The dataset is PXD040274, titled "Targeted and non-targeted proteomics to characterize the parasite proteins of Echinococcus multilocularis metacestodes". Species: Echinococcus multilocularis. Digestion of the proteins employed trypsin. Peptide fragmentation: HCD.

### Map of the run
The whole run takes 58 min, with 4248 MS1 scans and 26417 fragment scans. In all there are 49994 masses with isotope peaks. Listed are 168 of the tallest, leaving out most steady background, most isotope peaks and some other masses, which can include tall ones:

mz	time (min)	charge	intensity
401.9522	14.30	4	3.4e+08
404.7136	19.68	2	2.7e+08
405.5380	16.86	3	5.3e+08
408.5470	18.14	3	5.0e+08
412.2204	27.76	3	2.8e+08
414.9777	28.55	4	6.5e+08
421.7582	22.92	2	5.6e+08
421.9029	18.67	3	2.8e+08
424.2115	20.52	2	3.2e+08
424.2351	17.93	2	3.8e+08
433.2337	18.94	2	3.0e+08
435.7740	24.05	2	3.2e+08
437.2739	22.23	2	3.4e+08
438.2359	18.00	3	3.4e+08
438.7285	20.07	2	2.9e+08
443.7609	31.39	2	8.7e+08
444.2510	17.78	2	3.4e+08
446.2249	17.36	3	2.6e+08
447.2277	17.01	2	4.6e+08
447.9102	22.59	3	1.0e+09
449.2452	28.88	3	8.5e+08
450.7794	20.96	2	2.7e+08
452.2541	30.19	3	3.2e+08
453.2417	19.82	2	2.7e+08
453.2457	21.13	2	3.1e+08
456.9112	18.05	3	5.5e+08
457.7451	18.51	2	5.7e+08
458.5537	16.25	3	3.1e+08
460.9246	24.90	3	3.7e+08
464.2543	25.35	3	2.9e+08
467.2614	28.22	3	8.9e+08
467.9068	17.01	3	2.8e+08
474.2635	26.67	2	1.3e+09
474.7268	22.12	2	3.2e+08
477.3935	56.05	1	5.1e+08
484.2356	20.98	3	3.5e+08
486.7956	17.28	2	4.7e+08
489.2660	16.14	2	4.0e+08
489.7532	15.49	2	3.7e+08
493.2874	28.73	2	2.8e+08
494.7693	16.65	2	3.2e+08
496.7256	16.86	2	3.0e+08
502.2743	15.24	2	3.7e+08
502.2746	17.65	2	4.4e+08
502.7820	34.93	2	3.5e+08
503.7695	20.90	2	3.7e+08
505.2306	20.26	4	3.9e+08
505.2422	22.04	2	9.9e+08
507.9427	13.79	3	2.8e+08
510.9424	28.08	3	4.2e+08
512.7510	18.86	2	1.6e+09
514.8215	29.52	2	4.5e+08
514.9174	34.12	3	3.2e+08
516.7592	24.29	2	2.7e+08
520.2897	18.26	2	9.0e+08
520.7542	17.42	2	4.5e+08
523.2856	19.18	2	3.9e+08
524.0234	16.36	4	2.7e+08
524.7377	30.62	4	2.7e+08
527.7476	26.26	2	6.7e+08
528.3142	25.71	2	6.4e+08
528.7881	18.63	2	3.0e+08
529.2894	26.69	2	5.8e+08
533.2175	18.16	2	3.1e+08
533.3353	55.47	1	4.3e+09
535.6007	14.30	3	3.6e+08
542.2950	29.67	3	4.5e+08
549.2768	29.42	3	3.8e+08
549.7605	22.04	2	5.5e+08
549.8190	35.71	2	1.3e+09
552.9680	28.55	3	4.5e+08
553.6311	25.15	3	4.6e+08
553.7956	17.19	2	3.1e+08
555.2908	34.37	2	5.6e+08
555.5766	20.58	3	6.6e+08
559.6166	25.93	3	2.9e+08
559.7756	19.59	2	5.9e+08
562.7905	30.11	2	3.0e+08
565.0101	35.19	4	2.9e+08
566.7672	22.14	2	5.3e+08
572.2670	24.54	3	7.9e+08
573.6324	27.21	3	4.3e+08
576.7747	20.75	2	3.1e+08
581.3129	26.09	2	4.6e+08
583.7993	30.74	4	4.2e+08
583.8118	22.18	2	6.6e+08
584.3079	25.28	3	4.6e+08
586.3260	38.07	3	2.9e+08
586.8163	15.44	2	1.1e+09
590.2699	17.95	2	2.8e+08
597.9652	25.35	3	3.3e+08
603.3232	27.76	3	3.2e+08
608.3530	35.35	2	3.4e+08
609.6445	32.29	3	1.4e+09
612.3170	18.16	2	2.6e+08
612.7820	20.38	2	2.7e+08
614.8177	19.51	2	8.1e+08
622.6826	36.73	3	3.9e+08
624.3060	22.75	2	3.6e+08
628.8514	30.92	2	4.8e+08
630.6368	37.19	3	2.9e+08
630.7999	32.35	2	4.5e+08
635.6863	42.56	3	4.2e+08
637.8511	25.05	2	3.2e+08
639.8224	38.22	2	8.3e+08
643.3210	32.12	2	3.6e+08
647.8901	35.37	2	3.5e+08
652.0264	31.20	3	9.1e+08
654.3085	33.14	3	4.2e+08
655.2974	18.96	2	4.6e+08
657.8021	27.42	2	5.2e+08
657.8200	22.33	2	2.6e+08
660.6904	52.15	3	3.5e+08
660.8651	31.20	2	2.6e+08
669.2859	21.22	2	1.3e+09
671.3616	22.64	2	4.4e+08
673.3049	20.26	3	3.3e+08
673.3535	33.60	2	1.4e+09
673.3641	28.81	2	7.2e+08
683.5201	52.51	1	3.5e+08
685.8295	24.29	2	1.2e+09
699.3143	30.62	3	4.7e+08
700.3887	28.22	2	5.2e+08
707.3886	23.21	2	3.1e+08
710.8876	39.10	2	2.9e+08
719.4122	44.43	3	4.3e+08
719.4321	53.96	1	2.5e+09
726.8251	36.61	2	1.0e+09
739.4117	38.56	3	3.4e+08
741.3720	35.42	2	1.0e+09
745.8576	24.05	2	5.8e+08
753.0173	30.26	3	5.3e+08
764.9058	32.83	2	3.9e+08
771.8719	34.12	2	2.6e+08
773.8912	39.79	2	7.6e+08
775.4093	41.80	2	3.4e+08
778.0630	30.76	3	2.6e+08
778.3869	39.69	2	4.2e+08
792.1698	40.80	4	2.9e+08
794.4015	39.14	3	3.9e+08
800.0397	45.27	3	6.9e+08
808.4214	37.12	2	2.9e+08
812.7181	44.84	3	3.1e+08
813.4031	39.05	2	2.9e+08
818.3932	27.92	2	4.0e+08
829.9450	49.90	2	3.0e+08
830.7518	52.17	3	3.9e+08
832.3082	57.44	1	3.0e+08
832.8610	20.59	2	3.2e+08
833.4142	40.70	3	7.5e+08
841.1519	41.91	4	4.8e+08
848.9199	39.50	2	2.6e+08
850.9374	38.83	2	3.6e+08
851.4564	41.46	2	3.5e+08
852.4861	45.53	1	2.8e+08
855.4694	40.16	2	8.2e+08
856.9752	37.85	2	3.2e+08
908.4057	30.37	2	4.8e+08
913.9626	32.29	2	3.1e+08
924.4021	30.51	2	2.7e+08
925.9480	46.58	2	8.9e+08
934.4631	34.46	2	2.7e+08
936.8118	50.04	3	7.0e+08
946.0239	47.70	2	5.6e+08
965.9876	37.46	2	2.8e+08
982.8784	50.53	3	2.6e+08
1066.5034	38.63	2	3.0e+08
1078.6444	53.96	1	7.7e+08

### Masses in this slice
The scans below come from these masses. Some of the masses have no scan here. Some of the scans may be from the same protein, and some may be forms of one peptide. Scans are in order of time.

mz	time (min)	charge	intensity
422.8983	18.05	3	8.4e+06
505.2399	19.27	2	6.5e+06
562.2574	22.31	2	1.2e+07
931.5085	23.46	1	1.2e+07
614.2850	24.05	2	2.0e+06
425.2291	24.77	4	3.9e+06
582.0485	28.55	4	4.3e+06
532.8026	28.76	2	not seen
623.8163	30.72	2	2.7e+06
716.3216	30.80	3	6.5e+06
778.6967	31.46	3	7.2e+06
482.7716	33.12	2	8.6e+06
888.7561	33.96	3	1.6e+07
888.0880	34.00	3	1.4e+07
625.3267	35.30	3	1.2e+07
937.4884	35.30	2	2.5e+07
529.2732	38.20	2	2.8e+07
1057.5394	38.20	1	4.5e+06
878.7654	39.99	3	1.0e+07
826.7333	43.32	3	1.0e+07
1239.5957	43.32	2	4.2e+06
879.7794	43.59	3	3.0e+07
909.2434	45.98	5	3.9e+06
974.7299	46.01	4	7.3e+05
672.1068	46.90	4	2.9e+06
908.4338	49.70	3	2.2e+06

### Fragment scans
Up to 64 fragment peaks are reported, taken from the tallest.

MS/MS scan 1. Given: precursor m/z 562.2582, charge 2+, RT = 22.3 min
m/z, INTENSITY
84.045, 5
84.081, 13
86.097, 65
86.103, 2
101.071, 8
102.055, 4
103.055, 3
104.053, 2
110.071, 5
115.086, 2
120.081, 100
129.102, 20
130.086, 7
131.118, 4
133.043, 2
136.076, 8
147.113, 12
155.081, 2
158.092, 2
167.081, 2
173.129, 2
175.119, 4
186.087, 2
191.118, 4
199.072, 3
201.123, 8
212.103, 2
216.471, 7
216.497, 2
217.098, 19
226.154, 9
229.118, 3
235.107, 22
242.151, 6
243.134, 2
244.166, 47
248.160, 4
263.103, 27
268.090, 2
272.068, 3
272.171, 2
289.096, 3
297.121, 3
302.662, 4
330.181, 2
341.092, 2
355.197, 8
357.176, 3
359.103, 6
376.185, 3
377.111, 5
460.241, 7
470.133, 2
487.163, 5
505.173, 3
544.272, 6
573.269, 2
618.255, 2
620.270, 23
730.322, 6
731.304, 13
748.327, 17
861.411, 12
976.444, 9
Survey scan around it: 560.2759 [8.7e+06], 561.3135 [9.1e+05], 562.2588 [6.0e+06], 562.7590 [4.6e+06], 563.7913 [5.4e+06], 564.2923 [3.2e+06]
Sequences that fit:
  FDIQC(cam)SEPK (0.99)
Peak assignments:
y1	147.11
y2	244.17
y4	460.24
y5	620.27
y6	748.33
y7	861.41
y8	976.44
b2	263.10
b3	376.19
y1-H2O	129.10
y1-NH3	130.09
y2-H2O	226.15
y3-H2O	355.20
y6-H2O	730.32
y6-NH3	731.30
a2	235.11
internal DI-CO	201.12
internal DI	229.12
internal IQ	242.15
internal QC(cam)	289.10
internal DIQ	357.18
internal C(cam)SE-H2O	359.10
internal C(cam)SE	377.11
internal QC(cam)SE	505.17
imm E-H2O	84.05
imm K-NH3	84.08
imm L/I	86.10
imm Q	101.07
imm E	102.06
imm F	120.08
imm C(cam)	133.04

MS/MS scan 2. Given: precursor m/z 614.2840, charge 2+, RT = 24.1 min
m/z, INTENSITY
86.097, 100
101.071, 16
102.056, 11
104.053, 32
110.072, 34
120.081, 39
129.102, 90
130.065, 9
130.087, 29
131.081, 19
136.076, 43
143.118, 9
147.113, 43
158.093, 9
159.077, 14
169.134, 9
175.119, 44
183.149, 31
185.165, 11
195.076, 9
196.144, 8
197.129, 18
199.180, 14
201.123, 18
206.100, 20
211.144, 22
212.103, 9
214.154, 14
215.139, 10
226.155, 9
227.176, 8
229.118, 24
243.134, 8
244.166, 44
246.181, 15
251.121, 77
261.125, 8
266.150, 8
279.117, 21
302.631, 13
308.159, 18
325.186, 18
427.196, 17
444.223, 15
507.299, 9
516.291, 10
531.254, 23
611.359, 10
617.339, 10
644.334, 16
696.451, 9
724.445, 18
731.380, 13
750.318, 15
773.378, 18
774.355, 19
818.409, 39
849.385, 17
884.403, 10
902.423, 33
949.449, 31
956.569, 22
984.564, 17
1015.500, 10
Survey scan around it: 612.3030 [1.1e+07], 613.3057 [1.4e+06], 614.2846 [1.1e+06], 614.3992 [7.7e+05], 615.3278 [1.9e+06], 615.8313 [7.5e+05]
Sequences that fit:
  MFMSNTNNIR (0.99)
Peak assignments:
y1	175.12
y4	516.29
y5	617.34
y6	731.38
y7	818.41
y8	949.45
b2	279.12
y1-NH3	158.09
a2	251.12
imm L/I	86.10
imm M	104.05
imm F	120.08

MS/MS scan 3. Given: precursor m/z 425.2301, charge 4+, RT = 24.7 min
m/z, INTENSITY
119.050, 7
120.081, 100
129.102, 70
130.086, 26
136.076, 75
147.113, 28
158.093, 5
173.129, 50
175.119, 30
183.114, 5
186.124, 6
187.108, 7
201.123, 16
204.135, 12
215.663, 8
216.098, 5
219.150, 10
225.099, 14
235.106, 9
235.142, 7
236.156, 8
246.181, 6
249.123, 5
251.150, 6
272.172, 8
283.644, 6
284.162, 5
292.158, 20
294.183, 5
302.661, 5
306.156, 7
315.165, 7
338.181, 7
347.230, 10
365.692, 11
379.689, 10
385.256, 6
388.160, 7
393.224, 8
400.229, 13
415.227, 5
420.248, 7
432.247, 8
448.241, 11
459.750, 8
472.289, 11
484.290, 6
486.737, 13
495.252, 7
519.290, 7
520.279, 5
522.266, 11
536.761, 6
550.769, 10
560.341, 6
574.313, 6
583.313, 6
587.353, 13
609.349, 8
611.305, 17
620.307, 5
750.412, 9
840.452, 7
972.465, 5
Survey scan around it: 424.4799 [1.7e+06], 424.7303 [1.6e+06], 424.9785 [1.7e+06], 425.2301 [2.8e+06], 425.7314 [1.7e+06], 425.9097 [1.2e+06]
Sequences that fit:
  YGRPHFVDQLHSLK selected as M+1 (0.99)
Peak assignments:
y1	147.11
y3	347.23
y4	484.29
y7	840.45
b5	611.31
b5^2+	306.16
b6^2+	379.69
b8	972.47
b8^2+	486.74
b9^2+	550.77
y1-H2O	129.10
y1-NH3	130.09
a5	583.31
internal LHS	338.18
internal GRPH	448.24
imm F	120.08
imm Y	136.08

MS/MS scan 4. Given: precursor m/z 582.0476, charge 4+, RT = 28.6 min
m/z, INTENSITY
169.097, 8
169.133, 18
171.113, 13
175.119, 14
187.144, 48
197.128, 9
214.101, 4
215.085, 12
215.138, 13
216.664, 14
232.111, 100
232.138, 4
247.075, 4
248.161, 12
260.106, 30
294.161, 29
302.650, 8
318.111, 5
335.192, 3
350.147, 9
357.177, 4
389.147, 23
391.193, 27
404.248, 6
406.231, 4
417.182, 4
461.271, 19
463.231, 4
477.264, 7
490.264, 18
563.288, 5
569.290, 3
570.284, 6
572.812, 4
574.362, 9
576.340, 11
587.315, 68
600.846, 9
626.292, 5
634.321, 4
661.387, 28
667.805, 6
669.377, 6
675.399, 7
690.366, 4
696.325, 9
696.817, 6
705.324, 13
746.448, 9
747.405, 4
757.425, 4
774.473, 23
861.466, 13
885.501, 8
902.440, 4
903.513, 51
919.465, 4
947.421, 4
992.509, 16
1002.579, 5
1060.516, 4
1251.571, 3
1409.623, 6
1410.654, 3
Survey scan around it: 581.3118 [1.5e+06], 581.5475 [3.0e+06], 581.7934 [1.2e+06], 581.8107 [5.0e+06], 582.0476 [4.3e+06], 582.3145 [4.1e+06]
Sequences that fit:
  TIPDHIARPDYADTGIPVSER selected as M+2 (0.90)
Peak assignments:
y1	175.12
y3	391.19
y4	490.26
y5	587.32
y5^2+	294.16
y7	757.43
b2	215.14
y5-NH3	570.28
b2-H2O	197.13
a2	187.14
internal PDH	350.15
internal IPDH	463.23
internal PDHIAR	690.37

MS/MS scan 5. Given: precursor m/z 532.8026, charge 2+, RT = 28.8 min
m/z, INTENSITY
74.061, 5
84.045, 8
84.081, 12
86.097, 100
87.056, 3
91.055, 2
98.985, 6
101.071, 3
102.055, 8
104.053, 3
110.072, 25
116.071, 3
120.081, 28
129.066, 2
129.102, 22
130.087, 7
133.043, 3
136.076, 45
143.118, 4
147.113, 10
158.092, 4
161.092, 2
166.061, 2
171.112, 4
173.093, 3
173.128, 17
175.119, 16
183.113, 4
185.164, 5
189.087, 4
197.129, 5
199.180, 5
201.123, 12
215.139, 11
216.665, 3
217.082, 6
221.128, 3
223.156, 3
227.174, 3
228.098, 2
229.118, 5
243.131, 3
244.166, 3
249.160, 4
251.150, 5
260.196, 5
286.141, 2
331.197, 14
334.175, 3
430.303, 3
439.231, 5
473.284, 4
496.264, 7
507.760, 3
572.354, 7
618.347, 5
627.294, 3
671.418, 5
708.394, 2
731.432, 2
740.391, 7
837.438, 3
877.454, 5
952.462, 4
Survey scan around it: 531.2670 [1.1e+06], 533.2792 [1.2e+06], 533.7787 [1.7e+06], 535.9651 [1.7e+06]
Sequences that fit:
  LGYLSSLPSK (0.99)
Peak assignments:
y1	147.11
y3	331.20
y6	618.35
y7	731.43
b2	171.11
b3	334.18
y1-H2O	129.10
y1-NH3	130.09
a2	143.12
imm K-NH3	84.08
imm L/I	86.10
imm Y	136.08

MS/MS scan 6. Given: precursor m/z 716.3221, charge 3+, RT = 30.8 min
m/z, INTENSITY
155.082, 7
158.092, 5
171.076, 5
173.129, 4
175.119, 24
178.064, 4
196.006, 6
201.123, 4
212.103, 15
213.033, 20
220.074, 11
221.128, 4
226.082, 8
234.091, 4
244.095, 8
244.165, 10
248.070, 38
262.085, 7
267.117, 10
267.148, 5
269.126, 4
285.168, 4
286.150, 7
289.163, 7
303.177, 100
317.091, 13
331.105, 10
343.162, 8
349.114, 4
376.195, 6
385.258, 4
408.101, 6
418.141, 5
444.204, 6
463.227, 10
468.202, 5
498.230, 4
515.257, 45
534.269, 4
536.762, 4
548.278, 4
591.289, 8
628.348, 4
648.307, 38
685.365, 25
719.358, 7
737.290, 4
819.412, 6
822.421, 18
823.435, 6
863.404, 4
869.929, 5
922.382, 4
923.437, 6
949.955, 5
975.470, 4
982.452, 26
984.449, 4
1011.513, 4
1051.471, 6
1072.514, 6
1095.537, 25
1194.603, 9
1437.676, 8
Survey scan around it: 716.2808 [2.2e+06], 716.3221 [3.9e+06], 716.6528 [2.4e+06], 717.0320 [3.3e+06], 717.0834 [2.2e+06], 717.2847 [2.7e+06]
Sequences that fit:
  SC(cam)C(cam)TSINEVIC(cam)HGIPDQR selected as M+1 (0.99)
Peak assignments:
y1	175.12
y2	303.18
y4	515.26
y6	685.37
y7	822.42
y8	982.45
y9	1095.54
y10	1194.60
y14^2+	819.41
y15^2+	869.93
b2	248.07
b3	408.10
y1-NH3	158.09
y2-H2O	285.17
y2-NH3	286.15
y4-NH3	498.23
a2	220.07
internal SI-CO	173.13
internal SI	201.12
internal C(cam)T-CO	234.09
internal C(cam)T	262.09
internal NEV	343.16
internal IC(cam)HG	468.20

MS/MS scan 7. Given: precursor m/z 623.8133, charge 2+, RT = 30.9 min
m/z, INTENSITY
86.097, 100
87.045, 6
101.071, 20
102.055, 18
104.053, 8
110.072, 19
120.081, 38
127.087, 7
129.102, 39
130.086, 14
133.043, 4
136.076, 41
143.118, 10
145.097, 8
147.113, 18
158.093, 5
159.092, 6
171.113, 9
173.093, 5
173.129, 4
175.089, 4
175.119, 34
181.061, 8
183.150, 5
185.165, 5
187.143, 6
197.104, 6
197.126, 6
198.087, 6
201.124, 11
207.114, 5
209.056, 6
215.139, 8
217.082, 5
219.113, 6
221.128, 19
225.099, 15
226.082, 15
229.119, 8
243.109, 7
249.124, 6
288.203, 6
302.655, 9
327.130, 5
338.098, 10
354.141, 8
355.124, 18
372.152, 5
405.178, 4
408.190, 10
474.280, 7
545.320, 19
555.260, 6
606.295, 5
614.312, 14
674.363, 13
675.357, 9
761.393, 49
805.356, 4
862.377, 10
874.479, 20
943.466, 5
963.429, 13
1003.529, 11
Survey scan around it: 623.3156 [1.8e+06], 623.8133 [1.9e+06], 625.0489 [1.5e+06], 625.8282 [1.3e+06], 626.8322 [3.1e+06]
Sequences that fit:
  LGITGSYFC(cam)TK (0.95)
Peak assignments:
y1	147.11
y3	408.19
y4	555.26
y6	805.36
y7	862.38
y8	963.43
b2	171.11
y1-H2O	129.10
y1-NH3	130.09
a2	143.12
imm L/I	86.10
imm F	120.08
imm C(cam)	133.04
imm Y	136.08
Further peaks fit a co-eluting peptide: QNELSEAWIR/2 at m/z 623.31, with y1 175.12, b2 243.11, y2 288.20, b3 372.15, y3 474.28, y4 545.32, y5 674.36, y6 761.39, y7 874.48

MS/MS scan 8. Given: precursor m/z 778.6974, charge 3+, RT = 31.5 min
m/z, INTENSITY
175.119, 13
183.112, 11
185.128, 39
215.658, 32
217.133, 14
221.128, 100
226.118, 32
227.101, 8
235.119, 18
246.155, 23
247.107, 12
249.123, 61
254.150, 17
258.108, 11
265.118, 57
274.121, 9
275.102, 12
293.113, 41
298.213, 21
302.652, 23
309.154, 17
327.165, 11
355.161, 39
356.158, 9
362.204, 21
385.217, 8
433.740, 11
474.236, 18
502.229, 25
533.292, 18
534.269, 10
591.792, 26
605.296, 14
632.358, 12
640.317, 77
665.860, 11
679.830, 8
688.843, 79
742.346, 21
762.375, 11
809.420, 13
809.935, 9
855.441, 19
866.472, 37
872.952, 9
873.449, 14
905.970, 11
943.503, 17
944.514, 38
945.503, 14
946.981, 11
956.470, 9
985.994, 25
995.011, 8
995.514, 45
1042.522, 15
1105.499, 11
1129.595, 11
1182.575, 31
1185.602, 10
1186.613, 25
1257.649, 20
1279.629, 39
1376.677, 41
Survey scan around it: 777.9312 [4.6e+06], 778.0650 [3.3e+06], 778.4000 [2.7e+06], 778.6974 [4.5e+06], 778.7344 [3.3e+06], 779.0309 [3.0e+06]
Sequences that fit:
  EYYPGAEFPPPETLHTEEAR selected as M+1 (0.99)
Peak assignments:
y1	175.12
y2	246.16
y5	605.30
y6	742.35
y7	855.44
y8	956.47
y10	1182.58
y10^2+	591.79
y11	1279.63
y11^2+	640.32
y12	1376.68
y12^2+	688.84
y13^2+	762.38
b2	293.11
y12-H2O^2+	679.83
b2-H2O	275.10
a2	265.12
internal PGA	226.12
internal GAE	258.11
internal PGAE	355.16
internal PGAEF	502.23

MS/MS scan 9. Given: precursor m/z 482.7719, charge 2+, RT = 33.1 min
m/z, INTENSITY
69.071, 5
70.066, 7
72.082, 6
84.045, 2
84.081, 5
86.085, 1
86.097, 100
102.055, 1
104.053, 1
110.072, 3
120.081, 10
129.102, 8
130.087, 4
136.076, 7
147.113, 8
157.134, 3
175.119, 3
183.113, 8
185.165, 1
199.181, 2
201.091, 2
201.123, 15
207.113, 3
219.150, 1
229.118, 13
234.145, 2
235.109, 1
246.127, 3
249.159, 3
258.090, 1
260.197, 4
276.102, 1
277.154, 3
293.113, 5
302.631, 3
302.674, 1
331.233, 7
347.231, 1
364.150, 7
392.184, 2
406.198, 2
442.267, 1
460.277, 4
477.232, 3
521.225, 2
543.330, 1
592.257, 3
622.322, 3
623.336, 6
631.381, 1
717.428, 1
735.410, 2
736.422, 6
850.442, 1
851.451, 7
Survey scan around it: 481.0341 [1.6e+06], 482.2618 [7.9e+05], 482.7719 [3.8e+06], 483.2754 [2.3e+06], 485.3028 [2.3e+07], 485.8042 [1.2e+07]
Sequences that fit:
  IDLYEALK (0.99)
Peak assignments:
y1	147.11
y2	260.20
y3	331.23
y4	460.28
y5	623.34
y6	736.42
y7	851.45
b2	229.12
y1-H2O	129.10
y1-NH3	130.09
y4-H2O	442.27
a2	201.12
internal LY-CO	249.16
internal LY	277.15
internal YE	293.11
internal YEA	364.15
internal DLY	392.18
internal LYE	406.20
internal LYEA	477.23
internal DLYE	521.23
imm E-H2O	84.05
imm K-NH3	84.08
imm L/I	86.10
imm E	102.06
imm Y	136.08

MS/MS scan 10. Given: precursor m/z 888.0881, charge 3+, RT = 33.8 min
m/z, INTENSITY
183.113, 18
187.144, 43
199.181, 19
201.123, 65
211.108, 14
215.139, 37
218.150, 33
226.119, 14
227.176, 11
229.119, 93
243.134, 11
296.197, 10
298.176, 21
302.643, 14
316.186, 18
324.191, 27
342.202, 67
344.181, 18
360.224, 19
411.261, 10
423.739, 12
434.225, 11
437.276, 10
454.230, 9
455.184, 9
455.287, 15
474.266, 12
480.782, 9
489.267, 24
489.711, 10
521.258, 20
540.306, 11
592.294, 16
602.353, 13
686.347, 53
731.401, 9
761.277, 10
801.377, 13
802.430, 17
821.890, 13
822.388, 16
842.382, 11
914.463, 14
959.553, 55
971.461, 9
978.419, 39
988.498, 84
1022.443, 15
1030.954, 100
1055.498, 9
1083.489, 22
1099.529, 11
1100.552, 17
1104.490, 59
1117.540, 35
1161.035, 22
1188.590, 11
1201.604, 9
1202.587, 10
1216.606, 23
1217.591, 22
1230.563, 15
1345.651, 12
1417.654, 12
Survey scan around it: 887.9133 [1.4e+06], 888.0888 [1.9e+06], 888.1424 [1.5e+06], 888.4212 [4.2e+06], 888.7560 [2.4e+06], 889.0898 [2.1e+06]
Sequences that fit:
  EVIIFPTMRPEEGNAPC(cam)EASTDAK (0.90)
Peak assignments:
y2	218.15
y4	434.23
y5	521.26
y6	592.29
y9	978.42
y9^2+	489.71
y19^2+	1030.95
y20^2+	1104.49
y21^2+	1161.04
b2	229.12
b3	342.20
b4	455.29
b5	602.35
b17^2+	971.46
y19-NH3^2+	1022.44
b2-H2O	211.11
b3-H2O	324.19
b4-H2O	437.28
a2	201.12
internal II-CO	199.18
internal II	227.18
Further peaks fit a co-eluting peptide: TITLEVEPSDSIENVK/2 at m/z 887.46, with b2 215.14, b3 316.19, y3 360.22, y4 489.27, y9 988.50, y10 1117.54, y11 1216.61, y12 1345.65

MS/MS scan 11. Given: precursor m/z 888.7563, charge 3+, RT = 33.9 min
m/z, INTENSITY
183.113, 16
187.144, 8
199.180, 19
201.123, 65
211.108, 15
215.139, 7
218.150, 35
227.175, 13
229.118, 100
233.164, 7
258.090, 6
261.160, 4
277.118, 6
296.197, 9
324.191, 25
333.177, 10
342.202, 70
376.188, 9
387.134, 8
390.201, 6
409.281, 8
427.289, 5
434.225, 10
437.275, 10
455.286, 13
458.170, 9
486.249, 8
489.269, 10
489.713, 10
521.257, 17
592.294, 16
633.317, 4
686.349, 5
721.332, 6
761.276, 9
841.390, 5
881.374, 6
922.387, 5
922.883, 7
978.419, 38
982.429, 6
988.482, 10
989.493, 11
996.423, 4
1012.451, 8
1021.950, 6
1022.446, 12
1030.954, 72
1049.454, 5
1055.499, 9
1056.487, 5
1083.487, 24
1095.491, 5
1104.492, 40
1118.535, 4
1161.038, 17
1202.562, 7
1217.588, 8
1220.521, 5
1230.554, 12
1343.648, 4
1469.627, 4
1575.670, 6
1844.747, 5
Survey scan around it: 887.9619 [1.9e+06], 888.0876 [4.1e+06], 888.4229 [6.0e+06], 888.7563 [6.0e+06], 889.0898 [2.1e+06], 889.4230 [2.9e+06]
Sequences that fit:
  EVIIFPTMRPEEGNAPC(cam)EASTDAK selected as M+2 (0.99)
Peak assignments:
y2	218.15
y3	333.18
y4	434.23
y5	521.26
y6	592.29
y7	721.33
y8	881.37
y9	978.42
y9^2+	489.71
y10	1049.45
y12	1220.52
y15	1575.67
y18^2+	982.43
y19^2+	1030.95
y20^2+	1104.49
y21^2+	1161.04
b2	229.12
b3	342.20
b4	455.29
y19-H2O^2+	1021.95
y19-NH3^2+	1022.45
y20-H2O^2+	1095.49
b2-H2O	211.11
b3-H2O	324.19
b4-H2O	437.28
a2	201.12
a4	427.29
internal II-CO	199.18
internal II	227.18
internal IF-CO	233.16
internal PC(cam)	258.09
internal IF	261.16
internal PC(cam)E	387.13
internal APC(cam)E	458.17
internal PTMR	486.25

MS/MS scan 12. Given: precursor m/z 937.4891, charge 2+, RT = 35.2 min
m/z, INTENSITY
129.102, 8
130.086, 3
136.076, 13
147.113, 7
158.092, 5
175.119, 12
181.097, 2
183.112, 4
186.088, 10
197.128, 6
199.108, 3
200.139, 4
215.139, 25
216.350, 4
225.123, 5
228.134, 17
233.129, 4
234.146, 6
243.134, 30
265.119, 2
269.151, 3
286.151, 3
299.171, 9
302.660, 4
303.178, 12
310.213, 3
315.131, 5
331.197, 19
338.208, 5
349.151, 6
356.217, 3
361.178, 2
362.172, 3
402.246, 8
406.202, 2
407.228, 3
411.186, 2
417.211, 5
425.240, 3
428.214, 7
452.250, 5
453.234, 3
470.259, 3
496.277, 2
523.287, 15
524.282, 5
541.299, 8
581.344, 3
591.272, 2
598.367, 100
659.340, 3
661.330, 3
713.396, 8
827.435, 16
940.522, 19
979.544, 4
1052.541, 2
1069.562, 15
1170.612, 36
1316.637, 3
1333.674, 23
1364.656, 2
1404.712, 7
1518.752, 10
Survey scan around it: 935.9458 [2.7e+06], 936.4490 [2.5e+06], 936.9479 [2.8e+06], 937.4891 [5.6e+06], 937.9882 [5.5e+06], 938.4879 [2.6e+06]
Sequences that fit:
  ELINAYTELNDPVVQR (0.99)
Peak assignments:
y1	175.12
y2	303.18
y3	402.25
y5	598.37
y6	713.40
y7	827.44
y8	940.52
y9	1069.56
y10	1170.61
y11	1333.67
y12	1404.71
y13	1518.75
b2	243.13
b3	356.22
b4	470.26
b5	541.30
y1-NH3	158.09
y2-NH3	286.15
y5-NH3	581.34
y9-NH3	1052.54
y11-NH3	1316.64
b2-H2O	225.12
b3-H2O	338.21
b4-H2O	452.25
b4-NH3	453.23
b5-H2O	523.29
a2	215.14
internal NA	186.09
internal PV	197.13
internal IN-CO	200.14
internal IN	228.13
internal YT	265.12
internal INA	299.17
internal NAY	349.15
imm Y	136.08

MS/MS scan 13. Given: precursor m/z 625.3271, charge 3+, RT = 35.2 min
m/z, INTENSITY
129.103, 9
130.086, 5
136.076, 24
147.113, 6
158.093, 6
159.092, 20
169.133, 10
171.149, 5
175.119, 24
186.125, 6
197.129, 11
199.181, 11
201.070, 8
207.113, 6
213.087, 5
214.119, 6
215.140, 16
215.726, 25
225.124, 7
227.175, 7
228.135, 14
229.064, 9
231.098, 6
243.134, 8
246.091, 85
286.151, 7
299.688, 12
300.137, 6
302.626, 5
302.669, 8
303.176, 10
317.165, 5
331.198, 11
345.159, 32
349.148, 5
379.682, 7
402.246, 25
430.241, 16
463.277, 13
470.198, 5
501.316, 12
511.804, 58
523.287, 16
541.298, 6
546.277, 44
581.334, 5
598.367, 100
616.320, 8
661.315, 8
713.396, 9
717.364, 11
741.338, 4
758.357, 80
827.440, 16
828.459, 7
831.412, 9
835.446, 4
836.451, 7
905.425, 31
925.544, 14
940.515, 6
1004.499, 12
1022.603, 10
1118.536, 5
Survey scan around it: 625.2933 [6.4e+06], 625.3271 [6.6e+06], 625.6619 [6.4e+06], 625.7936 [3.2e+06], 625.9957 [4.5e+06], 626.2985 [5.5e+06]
Same neutral mass as scan 12, at another charge and at about the same time. Shared peaks include that scan's b5, y1, y2, y3, y5, y6, y7 and y8.
Sequences that fit:
  ELINAYTELNDPVVQR (0.99)
Peak assignments:
y1	175.12
y2	303.18
y3	402.25
y4	501.32
y5	598.37
y5^2+	299.69
y6	713.40
y7	827.44
y8	940.52
b2	243.13
b5	541.30
y1-NH3	158.09
y2-NH3	286.15
b2-H2O	225.12
b5-H2O	523.29
a2	215.14
internal NAY	349.15
imm Y	136.08
Further peaks fit a co-eluting peptide: FSWNTWPASR/2 at m/z 626.30, with y4 430.24, y5 616.32, y6 717.36, y7 831.41

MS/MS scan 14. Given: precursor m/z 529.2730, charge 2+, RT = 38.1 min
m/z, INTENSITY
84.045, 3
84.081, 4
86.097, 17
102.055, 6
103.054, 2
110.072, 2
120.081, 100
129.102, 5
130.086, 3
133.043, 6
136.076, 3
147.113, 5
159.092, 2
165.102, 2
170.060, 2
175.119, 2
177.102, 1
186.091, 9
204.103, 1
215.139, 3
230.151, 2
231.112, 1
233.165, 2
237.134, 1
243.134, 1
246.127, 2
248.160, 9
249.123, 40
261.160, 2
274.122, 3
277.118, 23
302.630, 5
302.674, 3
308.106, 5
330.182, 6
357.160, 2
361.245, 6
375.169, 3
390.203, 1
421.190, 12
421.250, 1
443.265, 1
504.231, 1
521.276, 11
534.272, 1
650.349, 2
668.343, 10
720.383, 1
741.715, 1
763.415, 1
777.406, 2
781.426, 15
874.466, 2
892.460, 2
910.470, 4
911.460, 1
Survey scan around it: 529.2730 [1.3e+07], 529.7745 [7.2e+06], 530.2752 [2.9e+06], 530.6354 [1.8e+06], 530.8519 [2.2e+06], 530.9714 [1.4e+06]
Sequences that fit:
  FELFC(cam)LTK (0.99)
Peak assignments:
y1	147.11
y2	248.16
y3	361.25
y4	521.28
y5	668.34
y6	781.43
y7	910.47
b2	277.12
b3	390.20
y1-H2O	129.10
y1-NH3	130.09
y2-H2O	230.15
y6-H2O	763.42
y7-H2O	892.46
a2	249.12
internal LT	215.14
internal LF-CO	233.17
internal EL	243.13
internal C(cam)L-CO	246.13
internal LF	261.16
internal C(cam)L	274.12
internal FC(cam)	308.11
internal C(cam)LT-H2O	357.16
internal C(cam)LT	375.17
internal LFC(cam)	421.19
internal LFC(cam)L	534.27
imm E-H2O	84.05
imm K-NH3	84.08
imm L/I	86.10
imm E	102.06
imm F	120.08
imm C(cam)	133.04

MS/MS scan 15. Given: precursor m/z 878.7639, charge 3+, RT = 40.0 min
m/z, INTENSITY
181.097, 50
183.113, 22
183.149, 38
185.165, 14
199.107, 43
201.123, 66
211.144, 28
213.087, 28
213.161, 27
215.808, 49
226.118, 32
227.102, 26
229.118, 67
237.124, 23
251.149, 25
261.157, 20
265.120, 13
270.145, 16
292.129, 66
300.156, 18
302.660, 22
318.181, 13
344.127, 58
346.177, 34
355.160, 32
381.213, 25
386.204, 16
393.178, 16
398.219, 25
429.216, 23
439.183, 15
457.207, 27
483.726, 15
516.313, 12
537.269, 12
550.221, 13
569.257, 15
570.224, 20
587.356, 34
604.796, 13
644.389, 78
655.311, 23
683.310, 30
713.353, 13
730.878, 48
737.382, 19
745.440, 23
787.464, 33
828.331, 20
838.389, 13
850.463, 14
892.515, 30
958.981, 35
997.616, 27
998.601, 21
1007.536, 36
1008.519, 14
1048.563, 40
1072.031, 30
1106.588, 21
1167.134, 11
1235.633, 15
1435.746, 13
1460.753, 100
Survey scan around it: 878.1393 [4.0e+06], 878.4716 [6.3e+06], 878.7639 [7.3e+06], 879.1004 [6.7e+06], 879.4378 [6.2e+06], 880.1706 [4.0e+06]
Sequences that fit:
  VTYQPEPDMLPQEVDFTPPFKR (0.90)
Peak assignments:
y5	644.39
y6	745.44
y7	892.52
y8	1007.54
y9	1106.59
y10	1235.63
y12	1460.75
y12^2+	730.88
y16^2+	958.98
y18^2+	1072.03
b2	201.12
b2-H2O	183.11
b3-H2O	346.18
internal PDM	344.13
internal QPE	355.16
internal TYQ	393.18
internal PEPD	439.18
internal PQEVD	569.26
internal PEPDM	570.22
internal PEPDML	683.31

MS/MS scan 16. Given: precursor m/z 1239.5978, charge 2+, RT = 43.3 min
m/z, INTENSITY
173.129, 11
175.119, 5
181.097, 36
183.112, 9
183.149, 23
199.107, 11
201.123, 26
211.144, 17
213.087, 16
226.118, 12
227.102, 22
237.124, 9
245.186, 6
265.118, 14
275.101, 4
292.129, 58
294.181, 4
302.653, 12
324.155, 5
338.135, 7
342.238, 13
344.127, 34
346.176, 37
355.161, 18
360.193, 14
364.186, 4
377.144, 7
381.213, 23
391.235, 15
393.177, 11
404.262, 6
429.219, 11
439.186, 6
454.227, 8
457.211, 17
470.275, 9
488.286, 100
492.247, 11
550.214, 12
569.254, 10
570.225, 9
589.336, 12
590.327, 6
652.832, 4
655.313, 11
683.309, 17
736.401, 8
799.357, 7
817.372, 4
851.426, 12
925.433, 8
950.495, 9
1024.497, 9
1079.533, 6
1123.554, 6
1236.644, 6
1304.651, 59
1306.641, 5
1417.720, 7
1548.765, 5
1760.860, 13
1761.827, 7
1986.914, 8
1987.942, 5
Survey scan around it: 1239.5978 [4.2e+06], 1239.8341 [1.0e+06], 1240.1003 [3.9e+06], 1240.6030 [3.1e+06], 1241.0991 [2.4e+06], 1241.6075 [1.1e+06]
Against scan 15, this peptide measures about 156.09 Da lighter. The peaks in common include that scan's b2. Moved by the same mass, divided by the ion's charge: that scan's y9 to 950.50 (y8 here), y10 to 1079.53 (y9 here), y12 to 1304.65 (y11 here), y12^2+ to 652.83 (y11^2+ here).
Sequences that fit:
  VTYQPEPDMLPQEVDFTPPFK (0.99)
Peak assignments:
y2	294.18
y3	391.24
y4	488.29
y5	589.34
y6	736.40
y7	851.43
y8	950.50
y9	1079.53
y11	1304.65
y11^2+	652.83
y12	1417.72
y13	1548.77
y15	1760.86
y17	1986.91
b2	201.12
b3	364.19
b4	492.25
y4-H2O	470.28
b2-H2O	183.11
b3-H2O	346.18
a2	173.13
internal PEP	324.16
internal PDM	344.13
internal QPE	355.16
internal TYQ	393.18
internal PQEV	454.23
internal PDML	457.21
internal PQEVD	569.25
internal PEPDM	570.23
internal PEPDML	683.31

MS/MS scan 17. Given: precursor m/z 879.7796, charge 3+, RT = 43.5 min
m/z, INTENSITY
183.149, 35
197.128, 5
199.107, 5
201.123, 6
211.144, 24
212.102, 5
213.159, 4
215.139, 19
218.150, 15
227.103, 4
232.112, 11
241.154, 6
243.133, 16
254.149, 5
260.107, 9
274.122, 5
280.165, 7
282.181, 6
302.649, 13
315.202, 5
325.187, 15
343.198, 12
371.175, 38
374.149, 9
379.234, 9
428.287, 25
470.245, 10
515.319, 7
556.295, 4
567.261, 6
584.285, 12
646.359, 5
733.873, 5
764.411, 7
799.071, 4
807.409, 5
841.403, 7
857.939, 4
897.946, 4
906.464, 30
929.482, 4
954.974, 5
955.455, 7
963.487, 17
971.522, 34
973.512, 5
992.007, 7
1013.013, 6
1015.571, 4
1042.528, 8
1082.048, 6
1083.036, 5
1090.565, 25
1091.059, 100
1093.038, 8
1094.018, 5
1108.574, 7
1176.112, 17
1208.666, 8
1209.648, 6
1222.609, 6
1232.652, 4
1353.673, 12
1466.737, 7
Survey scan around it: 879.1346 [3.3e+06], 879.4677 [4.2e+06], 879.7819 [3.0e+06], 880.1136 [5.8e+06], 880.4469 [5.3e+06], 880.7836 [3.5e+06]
Sequences that fit:
  IEPLC(cam)VNPTFIMNHPEVMSPLAK (0.99)
Peak assignments:
y2	218.15
y4	428.29
y5	515.32
y6	646.36
y9	971.52
y10	1108.57
y11	1222.61
y12	1353.67
y13	1466.74
y13^2+	733.87
y14^2+	807.41
y15^2+	857.94
y16^2+	906.46
y17^2+	963.49
y18^2+	1013.01
y19^2+	1093.04
y21^3+	799.07
b2	243.13
y2-NH3	201.12
y10-H2O	1090.57
y16-NH3^2+	897.95
y17-NH3^2+	954.97
a2	215.14
internal PLA	282.18
internal PLC(cam)	371.18
internal C(cam)VN	374.15
internal PLC(cam)V	470.25
internal PLC(cam)VN	584.29

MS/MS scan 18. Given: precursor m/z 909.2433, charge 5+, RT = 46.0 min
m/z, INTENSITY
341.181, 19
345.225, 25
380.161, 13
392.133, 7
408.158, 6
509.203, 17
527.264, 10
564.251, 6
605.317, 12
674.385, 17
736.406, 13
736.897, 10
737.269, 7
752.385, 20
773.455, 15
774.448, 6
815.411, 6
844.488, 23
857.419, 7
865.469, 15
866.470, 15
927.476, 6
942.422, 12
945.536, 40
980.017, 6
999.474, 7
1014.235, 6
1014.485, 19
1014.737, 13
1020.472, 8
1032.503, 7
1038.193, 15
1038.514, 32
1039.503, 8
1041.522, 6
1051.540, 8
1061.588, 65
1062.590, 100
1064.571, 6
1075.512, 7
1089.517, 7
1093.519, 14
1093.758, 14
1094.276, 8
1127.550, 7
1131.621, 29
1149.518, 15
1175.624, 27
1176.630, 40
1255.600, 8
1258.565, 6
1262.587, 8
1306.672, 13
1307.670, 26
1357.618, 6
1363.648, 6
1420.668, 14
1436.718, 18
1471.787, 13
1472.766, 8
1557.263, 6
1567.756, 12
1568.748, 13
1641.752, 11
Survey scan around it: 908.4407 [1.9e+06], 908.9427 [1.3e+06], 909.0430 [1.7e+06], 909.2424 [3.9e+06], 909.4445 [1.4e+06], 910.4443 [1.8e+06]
Sequences that fit:
  AVGSTAPGHC(cam)FTIEPMINEGNWRDELWPDKWTAVTIDGLR selected as M+2 (0.30)
  AVGSTAPGHC(cam)FTIEPMIN(deam)EGNWRDELWPDKWTAVTIDGLR selected as M+1 (0.15)
  AVGSTAPGHC(cam)FTIEPMINEGN(deam)WRDELWPDKWTAVTIDGLR selected as M+1 (0.10)
  something else (0.45)
Peak assignments (best match):
y3	345.23
y6	674.39
y7	773.46
y8	844.49
y9	945.54
y10	1131.62
y13	1471.79
y13^2+	736.41
y26^3+	1038.19

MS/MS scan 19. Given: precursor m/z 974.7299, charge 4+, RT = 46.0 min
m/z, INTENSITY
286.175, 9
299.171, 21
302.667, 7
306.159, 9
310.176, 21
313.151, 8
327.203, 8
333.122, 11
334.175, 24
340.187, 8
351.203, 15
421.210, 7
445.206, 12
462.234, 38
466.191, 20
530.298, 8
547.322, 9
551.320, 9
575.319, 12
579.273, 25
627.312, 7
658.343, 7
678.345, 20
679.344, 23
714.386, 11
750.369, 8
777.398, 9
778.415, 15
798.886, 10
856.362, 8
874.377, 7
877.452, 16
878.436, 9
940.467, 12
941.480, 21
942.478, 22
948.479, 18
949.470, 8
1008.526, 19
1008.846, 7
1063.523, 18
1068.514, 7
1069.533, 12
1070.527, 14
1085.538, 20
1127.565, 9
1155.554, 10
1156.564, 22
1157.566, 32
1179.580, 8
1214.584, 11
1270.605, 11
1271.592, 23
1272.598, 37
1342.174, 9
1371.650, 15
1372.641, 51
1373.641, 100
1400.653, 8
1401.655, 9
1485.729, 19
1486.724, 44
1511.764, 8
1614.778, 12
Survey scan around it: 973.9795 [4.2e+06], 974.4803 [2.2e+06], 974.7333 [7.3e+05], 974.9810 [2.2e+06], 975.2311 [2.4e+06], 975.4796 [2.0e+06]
Sequences that fit:
  IATC(cam)ANQDPLEGTTGLKPLMGIDVWEHAYYLQYK (0.90)
Peak assignments:
y2	310.18
y4	551.32
y5	714.39
y6	877.45
y7	948.48
y8	1085.54
y9	1214.58
y10	1400.65
y11^2+	750.37
y12	1614.78
y17^2+	1063.52
y18^2+	1127.57
y23^2+	1342.17
y26^2+	1511.76
b3	286.18
b8	874.38
y3-NH3	421.21
y8-NH3	1068.51
y12-H2O^2+	798.89
b8-H2O	856.36
internal ATC(cam)	333.12
internal PLE	340.19
internal PLMGID	627.31
y10 M+1	1401.66
Further peaks fit a co-eluting peptide: YGIQITDSQYVVLC(cam)MR/2 at m/z 973.48, with y2 306.16, b3 334.18, b4 462.23, y3 466.19, b5 575.32, y4 579.27, y5 678.35, y7 940.47

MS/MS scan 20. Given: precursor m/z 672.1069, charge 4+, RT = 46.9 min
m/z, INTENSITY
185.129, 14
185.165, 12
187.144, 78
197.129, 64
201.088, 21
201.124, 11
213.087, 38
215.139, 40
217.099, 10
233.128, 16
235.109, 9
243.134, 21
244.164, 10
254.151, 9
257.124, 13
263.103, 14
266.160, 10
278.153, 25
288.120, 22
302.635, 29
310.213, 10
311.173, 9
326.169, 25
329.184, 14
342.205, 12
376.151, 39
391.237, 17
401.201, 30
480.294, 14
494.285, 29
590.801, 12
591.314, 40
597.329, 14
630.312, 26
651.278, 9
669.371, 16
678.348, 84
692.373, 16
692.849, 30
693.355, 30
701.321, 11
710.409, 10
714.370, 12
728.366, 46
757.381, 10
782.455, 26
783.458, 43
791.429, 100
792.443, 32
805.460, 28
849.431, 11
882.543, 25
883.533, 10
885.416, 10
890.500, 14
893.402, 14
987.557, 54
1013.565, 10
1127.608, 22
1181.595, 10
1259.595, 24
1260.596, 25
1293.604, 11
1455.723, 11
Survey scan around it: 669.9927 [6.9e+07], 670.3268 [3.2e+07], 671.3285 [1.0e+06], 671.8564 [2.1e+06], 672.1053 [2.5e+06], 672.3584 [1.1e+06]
Sequences that fit:
  KHTLPDLPYDFGALEPVISAEIMK selected as M+1 (0.99)
Peak assignments:
y2	278.15
y3	391.24
y5	591.31
y6	678.35
y7	791.43
y8	890.50
y9	987.56
y9^2+	494.29
b2	266.16
b4	480.29
b6	692.37
b7	805.46
b10^2+	590.80
b12^2+	692.85
b13	1455.72
b13^2+	728.37
b15^2+	849.43
internal SAE	288.12
internal PVI	310.21
internal LPD	326.17
internal PYD	376.15
internal ISAE	401.20
internal PYDFGA	651.28
b12^2+ M+1	693.36

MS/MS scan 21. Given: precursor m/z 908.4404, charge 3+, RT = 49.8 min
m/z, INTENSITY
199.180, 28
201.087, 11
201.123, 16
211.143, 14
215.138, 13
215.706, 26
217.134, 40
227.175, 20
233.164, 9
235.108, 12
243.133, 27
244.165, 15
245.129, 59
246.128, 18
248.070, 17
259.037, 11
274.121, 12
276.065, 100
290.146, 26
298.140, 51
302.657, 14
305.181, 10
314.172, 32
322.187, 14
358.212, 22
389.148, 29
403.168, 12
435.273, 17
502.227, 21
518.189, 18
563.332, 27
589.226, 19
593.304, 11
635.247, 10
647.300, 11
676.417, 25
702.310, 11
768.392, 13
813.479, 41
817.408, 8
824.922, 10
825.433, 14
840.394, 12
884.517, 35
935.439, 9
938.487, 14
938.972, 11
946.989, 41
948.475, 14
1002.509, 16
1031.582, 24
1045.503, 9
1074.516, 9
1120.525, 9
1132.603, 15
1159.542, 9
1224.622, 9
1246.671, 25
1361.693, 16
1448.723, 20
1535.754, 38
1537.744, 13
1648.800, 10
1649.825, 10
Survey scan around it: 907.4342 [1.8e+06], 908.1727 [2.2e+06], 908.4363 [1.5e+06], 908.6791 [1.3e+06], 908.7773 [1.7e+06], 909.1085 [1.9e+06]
Sequences that fit:
  DC(cam)LEALEPFLSSDNTFAHLQLFR (0.99)
Peak assignments:
y2	322.19
y3	435.27
y4	563.33
y5	676.42
y6	813.48
y7	884.52
y8	1031.58
y10	1246.67
y11	1361.69
y12	1448.72
y13	1535.75
y13^2+	768.39
y14^2+	824.92
y16^2+	946.99
y21^2+	1224.62
b2	276.07
b3	389.15
b4	518.19
b5	589.23
b6	702.31
y16-NH3^2+	938.49
y17-H2O^2+	1002.51
a2	248.07
internal EA	201.09
internal LS	201.12
internal LE-CO	215.14
internal PF-CO	217.13
internal LE	243.13
internal PF	245.13
internal C(cam)L-CO	246.13
internal C(cam)L	274.12
internal LEA	314.17
internal PFL	358.21
internal PFLSSD	647.30

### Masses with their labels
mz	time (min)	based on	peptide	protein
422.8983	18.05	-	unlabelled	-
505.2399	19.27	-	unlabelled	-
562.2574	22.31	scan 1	FDIQC(cam)SEPK	Lysine--tRNA ligase (A0A068Y2T6)
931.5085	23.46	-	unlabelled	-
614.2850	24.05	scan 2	MFMSNTNNIR	Lysine--tRNA ligase (A0A068Y2T6)
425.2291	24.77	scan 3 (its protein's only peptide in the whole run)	YGRPHFVDQLHSLK selected as M+1	Methionine aminopeptidase (A0A068Y9T0) (rests on one peptide)
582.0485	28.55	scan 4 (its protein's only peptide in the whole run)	TIPDHIARPDYADTGIPVSER selected as M+2	Methionine aminopeptidase (A0A068Y9T0) (rests on one peptide)
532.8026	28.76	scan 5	LGYLSSLPSK	Vacuolar protein sorting-associated protein 51 homolog (A0A068Y4R1)
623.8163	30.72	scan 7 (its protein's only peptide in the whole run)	LGITGSYFC(cam)TK	Methionine aminopeptidase (A0A068Y9T0) (rests on one peptide)
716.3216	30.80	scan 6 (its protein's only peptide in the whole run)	SC(cam)C(cam)TSINEVIC(cam)HGIPDQR selected as M+1	Methionine aminopeptidase (A0A068Y9T0) (rests on one peptide)
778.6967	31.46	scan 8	EYYPGAEFPPPETLHTEEAR selected as M+1	Lysine--tRNA ligase (A0A068Y2T6)
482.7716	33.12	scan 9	IDLYEALK	Lysine--tRNA ligase (A0A068Y2T6)
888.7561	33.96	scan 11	EVIIFPTMRPEEGNAPC(cam)EASTDAK selected as M+2	Lysine--tRNA ligase (A0A068Y2T6)
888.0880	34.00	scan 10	EVIIFPTMRPEEGNAPC(cam)EASTDAK	Lysine--tRNA ligase (A0A068Y2T6)
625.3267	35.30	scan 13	ELINAYTELNDPVVQR	Lysine--tRNA ligase (A0A068Y2T6)
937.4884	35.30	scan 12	ELINAYTELNDPVVQR	Lysine--tRNA ligase (A0A068Y2T6)
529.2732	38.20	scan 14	FELFC(cam)LTK	Lysine--tRNA ligase (A0A068Y2T6)
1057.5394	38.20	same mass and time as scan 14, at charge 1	FELFC(cam)LTK	Lysine--tRNA ligase (A0A068Y2T6)
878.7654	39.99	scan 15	VTYQPEPDMLPQEVDFTPPFKR	Lysine--tRNA ligase (A0A068Y2T6)
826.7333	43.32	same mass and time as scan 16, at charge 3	VTYQPEPDMLPQEVDFTPPFK	Lysine--tRNA ligase (A0A068Y2T6)
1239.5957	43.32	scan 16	VTYQPEPDMLPQEVDFTPPFK	Lysine--tRNA ligase (A0A068Y2T6)
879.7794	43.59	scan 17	IEPLC(cam)VNPTFIMNHPEVMSPLAK	Lysine--tRNA ligase (A0A068Y2T6)
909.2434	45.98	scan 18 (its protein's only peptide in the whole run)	AVGSTAPGHC(cam)FTIEPMINEGNWRDELWPDKWTAVTIDGLR selected as M+2 (only a guess)	Methionine aminopeptidase (A0A068Y9T0), if the peptide is right (rests on one peptide)
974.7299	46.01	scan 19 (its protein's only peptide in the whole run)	IATC(cam)ANQDPLEGTTGLKPLMGIDVWEHAYYLQYK	Superoxide dismutase (A0A068Y602) (rests on one peptide)
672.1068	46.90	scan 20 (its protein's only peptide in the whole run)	KHTLPDLPYDFGALEPVISAEIMK selected as M+1	Superoxide dismutase (A0A068Y602) (rests on one peptide)
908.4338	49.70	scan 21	DC(cam)LEALEPFLSSDNTFAHLQLFR	Vacuolar protein sorting-associated protein 51 homolog (A0A068Y4R1)

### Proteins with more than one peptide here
- Scans 1, 2, 8, 9, 10, 11, 12, 13, 14, 15, 16 and 17: 10 peptides of Lysine--tRNA ligase (A0A068Y2T6). These scans cover residues 346-395, 405-413, 427-449, 461-484 and 531-564 of its 564 residues.
- Scans 3, 4, 6 and 7: 4 peptides of Methionine aminopeptidase (EmuJ_000923200, A0A068Y9T0). These scans cover residues 24-34, 80-100, 172-189 and 392-405 of its 423 residues. Scan 18 may belong here too.
- Scans 5 and 21: 2 peptides of Vacuolar protein sorting-associated protein 51 homolog (EmuJ_000700220, A0A068Y4R1). These scans cover residues 152-161 and 471-493 of its 847 residues.
- Scans 19 and 20: 2 peptides of Superoxide dismutase (A0A068Y602). These scans cover residues 25-48 and 161-194 of its 221 residues.